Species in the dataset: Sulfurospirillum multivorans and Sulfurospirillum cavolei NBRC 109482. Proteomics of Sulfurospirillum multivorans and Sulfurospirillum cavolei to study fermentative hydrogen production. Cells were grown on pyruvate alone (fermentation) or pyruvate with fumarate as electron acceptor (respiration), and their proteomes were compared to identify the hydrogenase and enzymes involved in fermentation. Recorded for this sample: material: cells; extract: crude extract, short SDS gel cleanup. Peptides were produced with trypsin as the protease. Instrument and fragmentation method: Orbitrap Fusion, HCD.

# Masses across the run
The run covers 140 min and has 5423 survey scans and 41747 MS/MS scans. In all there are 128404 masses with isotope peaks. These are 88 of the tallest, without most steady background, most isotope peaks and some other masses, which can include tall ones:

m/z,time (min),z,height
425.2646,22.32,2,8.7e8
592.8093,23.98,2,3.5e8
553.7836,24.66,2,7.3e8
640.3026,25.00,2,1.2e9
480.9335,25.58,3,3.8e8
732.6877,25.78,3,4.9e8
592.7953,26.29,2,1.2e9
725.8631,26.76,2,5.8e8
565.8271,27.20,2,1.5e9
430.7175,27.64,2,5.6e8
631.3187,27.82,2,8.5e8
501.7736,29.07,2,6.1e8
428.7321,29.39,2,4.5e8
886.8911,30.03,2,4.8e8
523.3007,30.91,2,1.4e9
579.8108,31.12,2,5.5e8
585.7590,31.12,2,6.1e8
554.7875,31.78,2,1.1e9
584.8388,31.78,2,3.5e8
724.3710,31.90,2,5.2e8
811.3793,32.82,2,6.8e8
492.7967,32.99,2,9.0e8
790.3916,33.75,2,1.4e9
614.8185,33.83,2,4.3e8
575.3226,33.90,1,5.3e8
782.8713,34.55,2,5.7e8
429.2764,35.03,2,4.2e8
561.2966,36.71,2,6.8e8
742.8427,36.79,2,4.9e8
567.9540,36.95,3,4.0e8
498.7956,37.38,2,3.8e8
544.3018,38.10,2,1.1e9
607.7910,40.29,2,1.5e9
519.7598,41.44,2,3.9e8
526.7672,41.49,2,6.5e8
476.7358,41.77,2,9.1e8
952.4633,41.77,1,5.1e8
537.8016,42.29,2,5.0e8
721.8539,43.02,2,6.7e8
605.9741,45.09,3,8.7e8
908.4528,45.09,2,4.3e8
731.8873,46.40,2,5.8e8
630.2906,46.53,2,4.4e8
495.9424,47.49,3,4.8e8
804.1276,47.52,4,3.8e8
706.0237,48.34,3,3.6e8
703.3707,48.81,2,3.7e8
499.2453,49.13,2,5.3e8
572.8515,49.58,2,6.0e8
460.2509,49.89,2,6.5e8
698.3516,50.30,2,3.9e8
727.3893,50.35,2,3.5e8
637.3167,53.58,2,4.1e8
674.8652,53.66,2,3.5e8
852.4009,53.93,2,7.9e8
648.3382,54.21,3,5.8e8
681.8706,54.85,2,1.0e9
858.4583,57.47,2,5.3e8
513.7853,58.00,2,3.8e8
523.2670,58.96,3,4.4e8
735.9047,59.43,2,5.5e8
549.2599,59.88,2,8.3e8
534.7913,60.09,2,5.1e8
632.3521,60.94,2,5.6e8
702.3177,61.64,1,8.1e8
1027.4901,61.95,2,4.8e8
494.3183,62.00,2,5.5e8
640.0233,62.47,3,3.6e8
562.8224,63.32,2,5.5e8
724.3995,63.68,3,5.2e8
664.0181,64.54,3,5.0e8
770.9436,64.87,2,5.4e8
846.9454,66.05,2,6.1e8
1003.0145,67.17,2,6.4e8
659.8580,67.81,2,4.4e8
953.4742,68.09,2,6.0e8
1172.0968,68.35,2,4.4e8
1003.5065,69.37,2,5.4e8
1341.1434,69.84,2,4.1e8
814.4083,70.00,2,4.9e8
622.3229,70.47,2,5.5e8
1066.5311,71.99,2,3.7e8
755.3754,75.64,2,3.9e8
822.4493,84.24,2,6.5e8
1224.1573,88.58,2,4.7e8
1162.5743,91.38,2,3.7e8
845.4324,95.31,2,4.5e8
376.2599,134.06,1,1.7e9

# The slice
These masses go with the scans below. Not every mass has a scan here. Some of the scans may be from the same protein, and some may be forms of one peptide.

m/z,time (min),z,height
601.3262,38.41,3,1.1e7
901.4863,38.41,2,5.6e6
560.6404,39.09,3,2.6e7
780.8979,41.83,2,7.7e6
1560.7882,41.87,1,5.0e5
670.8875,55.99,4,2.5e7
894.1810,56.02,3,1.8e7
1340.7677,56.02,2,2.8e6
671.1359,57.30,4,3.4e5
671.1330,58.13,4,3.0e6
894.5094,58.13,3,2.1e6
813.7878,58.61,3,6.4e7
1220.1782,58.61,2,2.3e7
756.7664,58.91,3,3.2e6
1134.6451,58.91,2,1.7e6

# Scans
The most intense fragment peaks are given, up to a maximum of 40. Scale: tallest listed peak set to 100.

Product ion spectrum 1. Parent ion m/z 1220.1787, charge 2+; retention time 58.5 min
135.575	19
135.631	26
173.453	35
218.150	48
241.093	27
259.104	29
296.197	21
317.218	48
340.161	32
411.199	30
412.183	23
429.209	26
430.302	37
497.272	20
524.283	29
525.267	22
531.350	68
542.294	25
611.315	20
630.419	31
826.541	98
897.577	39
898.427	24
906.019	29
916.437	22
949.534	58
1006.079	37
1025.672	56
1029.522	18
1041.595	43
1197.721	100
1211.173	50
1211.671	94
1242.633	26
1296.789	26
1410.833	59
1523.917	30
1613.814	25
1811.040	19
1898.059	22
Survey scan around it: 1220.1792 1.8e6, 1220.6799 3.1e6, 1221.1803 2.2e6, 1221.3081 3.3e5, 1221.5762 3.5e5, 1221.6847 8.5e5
Ion assignments:
mz,ion
1197.721,y12
826.541,y8
1211.671,prec-NH3^2
531.350,y5
1410.833,y14
949.534,y19^2
1025.672,y10
1211.173,prec-H2O^2
317.218,y3
218.150,y2
1041.595,y21^2
897.577,y9
1006.079,y20^2
430.302,y4
340.161,b4-H2O
630.419,y6
1523.917,y15
411.199,b5-H2O
259.104,b3
906.019,y18^2
524.283,b6-H2O
241.093,b3-H2O
429.209,b5
1242.633,b13
1296.789,y13
1613.814,b17
542.294,b6
898.427,b10-H2O
412.183,b5-NH3
916.437,b10
1898.059,y19
525.267,b6-NH3
296.197,int(PVV)
611.315,b7-H2O
1811.040,y18
1029.522,b11
Top hit: GNSVALSGTEINVGDKAPVVTLVAK - near certain
Source protein: Thiol peroxidase (tpx, A0AA86E3E9)

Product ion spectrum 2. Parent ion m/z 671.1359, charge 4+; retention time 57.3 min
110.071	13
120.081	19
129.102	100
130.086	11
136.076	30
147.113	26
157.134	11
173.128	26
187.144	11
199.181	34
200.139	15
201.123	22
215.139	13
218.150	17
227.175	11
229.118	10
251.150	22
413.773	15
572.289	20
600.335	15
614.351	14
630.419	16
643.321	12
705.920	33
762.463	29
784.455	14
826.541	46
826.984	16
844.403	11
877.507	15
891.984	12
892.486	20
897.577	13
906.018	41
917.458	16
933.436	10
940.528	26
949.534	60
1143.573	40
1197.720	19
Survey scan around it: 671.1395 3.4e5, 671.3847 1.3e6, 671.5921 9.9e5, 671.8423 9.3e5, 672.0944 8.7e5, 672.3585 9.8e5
Relative to scan 1, the neutral mass is about 242.17 Da heavier. Recurring here: scan 1's y2, y6, y8, y9, y12, y18^2 and y19^2. Moved by the same mass: that scan's b6 to 784.455 (b8 here).
Ion assignments:
mz,ion
129.102,y1-H2O
949.534,y19^2
826.541,y8
906.018,y18^2
705.920,y14^2
762.463,y15^2
940.528,y19-H2O^2
147.113,y1
201.123,y2-NH3
1197.720,y12
218.150,y2
826.984,y16^2
630.419,y6
877.507,y17^2
200.139,y2-H2O
413.773,y8^2
600.335,b6
784.455,b8
215.139,int(TL)
897.577,y9
130.086,y1-NH3
187.144,int(TL-CO)
Top hit: LKGN(+0.98)SVALSGTEINVGDKAPVVTLVAK - very likely
Source protein: Thiol peroxidase (tpx, A0AA86E3E9)

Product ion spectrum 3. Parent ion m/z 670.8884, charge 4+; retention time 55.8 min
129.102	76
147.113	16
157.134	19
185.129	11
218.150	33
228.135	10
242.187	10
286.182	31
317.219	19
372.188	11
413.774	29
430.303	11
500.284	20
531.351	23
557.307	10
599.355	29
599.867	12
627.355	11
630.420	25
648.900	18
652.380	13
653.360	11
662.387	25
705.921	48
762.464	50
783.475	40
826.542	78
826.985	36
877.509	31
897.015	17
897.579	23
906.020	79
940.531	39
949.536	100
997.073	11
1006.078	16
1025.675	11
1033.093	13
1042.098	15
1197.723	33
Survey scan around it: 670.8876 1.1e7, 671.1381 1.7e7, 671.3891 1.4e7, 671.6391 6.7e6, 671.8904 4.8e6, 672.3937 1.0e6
Compared with scan 2, this peptide measures about 0.99 Da lighter. Recurring here: scan 2's y9, y12, y14^2, y15^2, y16^2, y17^2, y18^2 and y19^2. Shifted by that mass: that scan's b6 to 599.355, b8 to 783.475.
Ion assignments:
mz,ion
949.536,y19^2
906.020,y18^2
826.542,y8
129.102,y1-H2O
762.464,y15^2
705.921,y14^2
783.475,b8
940.531,y19-H2O^2
826.985,y16^2
218.150,y2
1197.723,y12
877.509,y17^2
413.774,y8^2
599.355,b6
630.420,y6
897.579,y9
531.351,y5
500.284,b5
157.134,int(AL-CO)
317.219,y3
648.900,y13^2
897.015,y18-H2O^2
1006.078,y20^2
147.113,y1
1033.093,y21-NH3^2
652.380,b7-H2O
653.360,b7-NH3
997.073,y20-H2O^2
1025.675,y10
185.129,int(AL)
372.188,int(NSVA)
430.303,y4
228.135,int(IN)
242.187,b2
Top hit: LKGNSVALSGTEINVGDKAPVVTLVAK - near certain
Source protein: Thiol peroxidase (tpx, A0AA86E3E9)

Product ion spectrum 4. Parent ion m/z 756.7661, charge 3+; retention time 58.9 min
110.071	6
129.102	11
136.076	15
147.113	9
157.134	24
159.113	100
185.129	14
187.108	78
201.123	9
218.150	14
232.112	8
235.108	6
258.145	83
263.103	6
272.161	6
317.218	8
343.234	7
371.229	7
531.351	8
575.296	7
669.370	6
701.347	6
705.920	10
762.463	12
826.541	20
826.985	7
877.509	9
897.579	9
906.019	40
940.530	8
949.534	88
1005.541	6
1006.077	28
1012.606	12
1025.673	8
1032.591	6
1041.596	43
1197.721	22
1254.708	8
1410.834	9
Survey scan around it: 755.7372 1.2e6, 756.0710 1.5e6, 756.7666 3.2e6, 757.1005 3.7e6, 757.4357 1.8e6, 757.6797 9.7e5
Relative to scan 1, this peptide measures about 171.07 Da lighter. Shared peaks include scan 1's y9, y10, y12, y14, y18^2, y19^2, y20^2 and y21^2. Moved by the same mass: scan 1's b5 to 258.145 (b3 here), b6 to 371.229 (b4 here).
Ion assignments:
mz,ion
159.113,y3^2
949.534,y19^2
258.145,b3
187.108,b2
1041.596,y21^2
906.019,y18^2
1006.077,y20^2
157.134,int(AL-CO)
1197.721,y12
826.541,y8
218.150,y2
185.129,int(AL)
762.463,y15^2
129.102,y1-H2O
705.920,y14^2
877.509,y17^2
201.123,y2-NH3
147.113,y1
1410.834,y14
897.579,y9
940.530,y19-H2O^2
531.351,y5
1025.673,y10
317.218,y3
371.229,b4
343.234,a4
826.985,y16^2
1032.591,y21-H2O^2
272.161,int(ALS)
Top hit: SVALSGTEINVGDKAPVVTLVAK - near certain
Source protein: Thiol peroxidase (tpx, A0AA86E3E9)

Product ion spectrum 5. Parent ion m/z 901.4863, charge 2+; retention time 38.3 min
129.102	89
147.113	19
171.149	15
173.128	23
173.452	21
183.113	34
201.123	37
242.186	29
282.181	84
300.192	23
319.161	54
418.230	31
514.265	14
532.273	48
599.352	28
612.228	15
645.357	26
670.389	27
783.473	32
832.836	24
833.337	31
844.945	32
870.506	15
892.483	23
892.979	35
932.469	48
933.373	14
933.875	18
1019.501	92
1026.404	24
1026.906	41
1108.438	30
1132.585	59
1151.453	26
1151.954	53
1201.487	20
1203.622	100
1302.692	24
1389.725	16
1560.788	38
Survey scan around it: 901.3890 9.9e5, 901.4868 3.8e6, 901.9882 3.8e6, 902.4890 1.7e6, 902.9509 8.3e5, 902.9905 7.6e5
Relative to scan 3, this peptide measures about 878.57 Da lighter. The peaks in common include that scan's b2, b6, b8 and y1. Shifted by that mass: that scan's y12 to 319.161 (y3 here).
Ion assignments:
mz,ion
1203.622,y12
1019.501,y10
129.102,y1-H2O
282.181,b3-NH3
1132.585,y11
319.161,y3
532.273,y5
932.469,y9
1560.788,y16
201.123,int(LS)
892.979,prec-NH3^2
183.113,int(LS-H2O)
783.473,b8
844.945,y17^2
418.230,y4
242.186,b2
599.352,b6
670.389,b7
645.357,y6
1302.692,y13
892.483,prec-H2O^2
173.128,int(LS-CO)
147.113,y1
1389.725,y14
870.506,b9
514.265,y5-H2O
Top hit: LKGNSVALSGTEINVGDK - near certain
Source protein: Thiol peroxidase (tpx, A0AA86E3E9)

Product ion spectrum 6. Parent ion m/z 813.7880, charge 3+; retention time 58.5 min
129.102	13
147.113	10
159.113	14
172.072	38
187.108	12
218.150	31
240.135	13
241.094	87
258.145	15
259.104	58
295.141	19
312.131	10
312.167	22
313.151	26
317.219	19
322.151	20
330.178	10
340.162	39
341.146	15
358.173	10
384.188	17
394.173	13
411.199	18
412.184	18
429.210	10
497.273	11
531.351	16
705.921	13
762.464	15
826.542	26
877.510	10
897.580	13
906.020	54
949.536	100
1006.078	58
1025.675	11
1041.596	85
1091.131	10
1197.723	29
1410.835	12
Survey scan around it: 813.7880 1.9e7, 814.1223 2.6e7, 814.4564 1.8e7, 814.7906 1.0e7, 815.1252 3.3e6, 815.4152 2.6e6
The same neutral mass as scan 1, at another charge and at about the same time. Shared peaks include scan 1's y9, y10, y12, y14, y18^2, y19^2, y20^2 and y21^2.
Ion assignments:
mz,ion
949.536,y19^2
241.094,b3-H2O
1041.596,y21^2
259.104,b3
1006.078,y20^2
906.020,y18^2
340.162,b4-H2O
172.072,b2
218.150,y2
1197.723,y12
826.542,y8
317.219,y3
412.184,b5-NH3
411.199,b5-H2O
531.351,y5
341.146,b4-NH3
762.464,y15^2
258.145,int(SVA)
159.113,y3^2
240.135,int(SVA-H2O)
897.580,y9
705.921,y14^2
129.102,y1-H2O
187.108,int(SV)
1410.835,y14
1025.675,y10
330.178,a4
358.173,b4
147.113,y1
429.210,b5
877.510,y17^2
1091.131,y22^2
Top hit: GNSVALSGTEINVGDKAPVVTLVAK - near certain
Source protein: Thiol peroxidase (tpx, A0AA86E3E9)

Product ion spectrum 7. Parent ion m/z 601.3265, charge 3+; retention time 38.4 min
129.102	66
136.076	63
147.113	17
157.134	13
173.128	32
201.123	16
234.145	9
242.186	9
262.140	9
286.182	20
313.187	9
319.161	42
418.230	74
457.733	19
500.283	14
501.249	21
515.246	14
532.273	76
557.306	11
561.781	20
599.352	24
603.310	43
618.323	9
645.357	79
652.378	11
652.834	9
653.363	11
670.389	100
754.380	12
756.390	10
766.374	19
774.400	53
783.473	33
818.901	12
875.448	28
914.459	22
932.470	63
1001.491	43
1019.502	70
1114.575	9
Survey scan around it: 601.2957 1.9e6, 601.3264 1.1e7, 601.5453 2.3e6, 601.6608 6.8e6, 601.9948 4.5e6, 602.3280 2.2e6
The same neutral mass as scan 5, in a different charge state and at about the same time. The peaks in common include that scan's b8, y1, y3, y4, y5, y6, y9 and y10.
Ion assignments:
mz,ion
670.389,b7
645.357,y6
532.273,y5
418.230,y4
1019.502,y10
129.102,y1-H2O
932.470,y9
774.400,y7
1001.491,y10-H2O
319.161,y3
783.473,b8
173.128,int(LS-CO)
875.448,y8
599.352,b6
914.459,y9-H2O
501.249,y10-H2O^2
457.733,y9-H2O^2
147.113,y1
201.123,int(LS)
515.246,y5-NH3
500.283,b5
653.363,b7-NH3
652.378,b7-H2O
756.390,y7-H2O
1114.575,y11-H2O
242.186,b2
262.140,y2
Top hit: LKGNSVALSGTEINVGDK - near certain
Source protein: Thiol peroxidase (tpx, A0AA86E3E9)

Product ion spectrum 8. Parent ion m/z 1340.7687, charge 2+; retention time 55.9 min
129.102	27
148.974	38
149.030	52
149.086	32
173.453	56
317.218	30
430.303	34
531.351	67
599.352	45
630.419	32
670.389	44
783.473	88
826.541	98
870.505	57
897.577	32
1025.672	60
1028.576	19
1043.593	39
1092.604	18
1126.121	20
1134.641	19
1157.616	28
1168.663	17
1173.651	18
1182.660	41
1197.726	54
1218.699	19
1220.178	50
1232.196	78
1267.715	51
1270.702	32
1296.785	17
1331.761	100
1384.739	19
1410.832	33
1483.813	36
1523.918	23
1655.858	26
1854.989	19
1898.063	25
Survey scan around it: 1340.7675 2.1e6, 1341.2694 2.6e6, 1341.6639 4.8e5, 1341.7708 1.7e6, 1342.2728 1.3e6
The same neutral mass as scan 3, at another charge and at about the same time. The peaks in common include scan 3's y3, y4, y5, y6, y8, y9, y10 and y12.
Ion assignments:
mz,ion
1331.761,prec-H2O^2
826.541,y8
783.473,b8
1232.196,b25^2
531.351,y5
1025.672,y10
870.505,b9
1197.726,y12
1267.715,b26^2
1220.178,y25^2
599.352,b6
670.389,b7
1182.660,b24^2
1483.813,b15
430.303,y4
1410.832,y14
1270.702,b13
897.577,y9
630.419,y6
317.218,y3
1157.616,b12
129.102,y1-H2O
1655.858,b17
1898.063,y19
1523.918,y15
1126.121,b23^2
1134.641,y23^2
1028.576,b11
1854.989,b19
1384.739,b14
1173.651,b24-H2O^2
1296.785,y13
Top hit: LKGNSVALSGTEINVGDKAPVVTLVAK - near certain
Source protein: Thiol peroxidase (tpx, A0AA86E3E9)

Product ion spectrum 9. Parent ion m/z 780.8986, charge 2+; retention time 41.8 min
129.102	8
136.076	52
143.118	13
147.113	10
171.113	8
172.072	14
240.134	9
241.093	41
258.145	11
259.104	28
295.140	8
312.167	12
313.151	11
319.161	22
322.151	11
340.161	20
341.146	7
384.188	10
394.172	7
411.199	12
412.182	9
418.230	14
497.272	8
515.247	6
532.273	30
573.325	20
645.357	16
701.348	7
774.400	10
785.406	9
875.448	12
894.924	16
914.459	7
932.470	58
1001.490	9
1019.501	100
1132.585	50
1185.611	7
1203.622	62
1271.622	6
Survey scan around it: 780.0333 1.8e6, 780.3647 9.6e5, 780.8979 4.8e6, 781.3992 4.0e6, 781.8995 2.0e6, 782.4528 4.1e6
Against scan 7, the neutral mass is about 241.18 Da lighter. The peaks in common include scan 7's y3, y4, y5, y6, y7, y8, y9 and y10. Shifted by that mass: scan 7's b5 to 259.104 (b3 here).
Ion assignments:
mz,ion
1019.501,y10
1203.622,y12
932.470,y9
1132.585,y11
241.093,b3-H2O
532.273,y5
259.104,b3
319.161,y3
340.161,b4-H2O
645.357,y6
172.072,b2
418.230,y4
143.118,int(VA-CO)
411.199,b5-H2O
875.448,y8
258.145,int(SVA)
774.400,y7
147.113,y1
412.182,b5-NH3
1001.490,y10-H2O
240.134,int(SVA-H2O)
129.102,y1-H2O
171.113,int(VA)
1185.611,y12-H2O
341.146,b4-NH3
914.459,y9-H2O
515.247,y5-NH3
Top hit: GNSVALSGTEINVGDK - near certain
Source protein: Thiol peroxidase (tpx, A0AA86E3E9)

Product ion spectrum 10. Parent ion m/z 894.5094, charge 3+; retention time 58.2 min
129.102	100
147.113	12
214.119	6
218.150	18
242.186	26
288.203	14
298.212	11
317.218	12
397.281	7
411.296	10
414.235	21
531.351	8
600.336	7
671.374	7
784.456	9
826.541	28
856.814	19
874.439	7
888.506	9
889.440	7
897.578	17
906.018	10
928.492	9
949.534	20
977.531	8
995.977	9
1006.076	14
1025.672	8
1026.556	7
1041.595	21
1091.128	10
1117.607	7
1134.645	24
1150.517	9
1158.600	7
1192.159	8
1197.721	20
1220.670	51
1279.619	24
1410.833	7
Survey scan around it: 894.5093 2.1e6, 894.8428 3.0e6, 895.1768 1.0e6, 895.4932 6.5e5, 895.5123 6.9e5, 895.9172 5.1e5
Same neutral mass as scan 2, at another charge. Shared peaks include that scan's b8, y1, y2, y8, y9, y12, y18^2 and y19^2.
Ion assignments:
mz,ion
129.102,y1-H2O
1220.670,y25^2
826.541,y8
242.186,b2
1134.645,y23^2
414.235,b4
1041.595,y21^2
949.534,y19^2
1197.721,y12
856.814,y26^3
218.150,y2
897.578,y9
1006.076,y20^2
317.218,y3
147.113,y1
1091.128,y22^2
906.018,y18^2
784.456,b8
888.506,prec-H2O^3
531.351,y5
1025.672,y10
1192.159,y24^2
1158.600,b12
671.374,b7
1410.833,y14
1026.556,b21^2
600.336,b6
1117.607,b23-H2O^2
214.119,int(NV)
Top hit: LKGN(+0.98)SVALSGTEINVGDKAPVVTLVAK - near certain
Source protein: Thiol peroxidase (tpx, A0AA86E3E9)

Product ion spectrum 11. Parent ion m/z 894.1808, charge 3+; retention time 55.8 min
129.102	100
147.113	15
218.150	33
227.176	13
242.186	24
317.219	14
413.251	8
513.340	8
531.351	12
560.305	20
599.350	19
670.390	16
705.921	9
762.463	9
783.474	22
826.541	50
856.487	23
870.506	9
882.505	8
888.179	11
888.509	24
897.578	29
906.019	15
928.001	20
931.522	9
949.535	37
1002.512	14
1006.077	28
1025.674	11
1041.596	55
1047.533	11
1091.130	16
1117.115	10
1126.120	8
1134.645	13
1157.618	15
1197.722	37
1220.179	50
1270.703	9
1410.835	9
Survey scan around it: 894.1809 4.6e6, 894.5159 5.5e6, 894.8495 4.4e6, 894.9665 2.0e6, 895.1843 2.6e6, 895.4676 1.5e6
Same neutral mass as scan 8, in a different charge state and at about the same time. The peaks in common include that scan's y5, y8, y9, y10, y12, y14, y23^2 and y25^2.
Ion assignments:
mz,ion
129.102,y1-H2O
1041.596,y21^2
1220.179,y25^2
826.541,y8
949.535,y19^2
1197.722,y12
218.150,y2
897.578,y9
1006.077,y20^2
888.509,prec-NH3^3
242.186,b2
856.487,y26^3
783.474,b8
928.001,b19^2
599.350,b6
1091.130,y22^2
670.390,b7
906.019,y18^2
147.113,y1
1157.618,b12
317.219,y3
1134.645,y23^2
531.351,y5
1025.674,y10
888.179,prec-H2O^3
1117.115,b23-H2O^2
1410.835,y14
870.506,b9
762.463,y15^2
705.921,y14^2
1270.703,b13
1126.120,b23^2
413.251,b4
513.340,y10^2
Top hit: LKGNSVALSGTEINVGDKAPVVTLVAK - near certain
Source protein: Thiol peroxidase (tpx, A0AA86E3E9)

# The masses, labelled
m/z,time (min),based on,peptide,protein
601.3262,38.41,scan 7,LKGNSVALSGTEINVGDK,tpx
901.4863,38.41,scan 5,LKGNSVALSGTEINVGDK,tpx
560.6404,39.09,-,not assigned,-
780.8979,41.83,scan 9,GNSVALSGTEINVGDK,tpx
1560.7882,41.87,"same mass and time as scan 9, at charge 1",GNSVALSGTEINVGDK,tpx
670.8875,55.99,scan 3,LKGNSVALSGTEINVGDKAPVVTLVAK,tpx
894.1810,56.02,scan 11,LKGNSVALSGTEINVGDKAPVVTLVAK,tpx
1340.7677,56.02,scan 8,LKGNSVALSGTEINVGDKAPVVTLVAK,tpx
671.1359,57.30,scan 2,LKGN(+0.98)SVALSGTEINVGDKAPVVTLVAK,tpx
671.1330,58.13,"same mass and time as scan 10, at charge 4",LKGN(+0.98)SVALSGTEINVGDKAPVVTLVAK,tpx
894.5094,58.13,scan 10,LKGN(+0.98)SVALSGTEINVGDKAPVVTLVAK,tpx
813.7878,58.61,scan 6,GNSVALSGTEINVGDKAPVVTLVAK,tpx
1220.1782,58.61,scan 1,GNSVALSGTEINVGDKAPVVTLVAK,tpx
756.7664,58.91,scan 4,SVALSGTEINVGDKAPVVTLVAK,tpx
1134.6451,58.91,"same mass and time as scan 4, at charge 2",SVALSGTEINVGDKAPVVTLVAK,tpx

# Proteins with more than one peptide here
- Scans 1, 2, 3, 4, 5, 6, 7, 8, 9, 10 and 11: 5 peptides of Thiol peroxidase (tpx, A0AA86E3E9). These scans cover residues 6-32 of its 182 residues.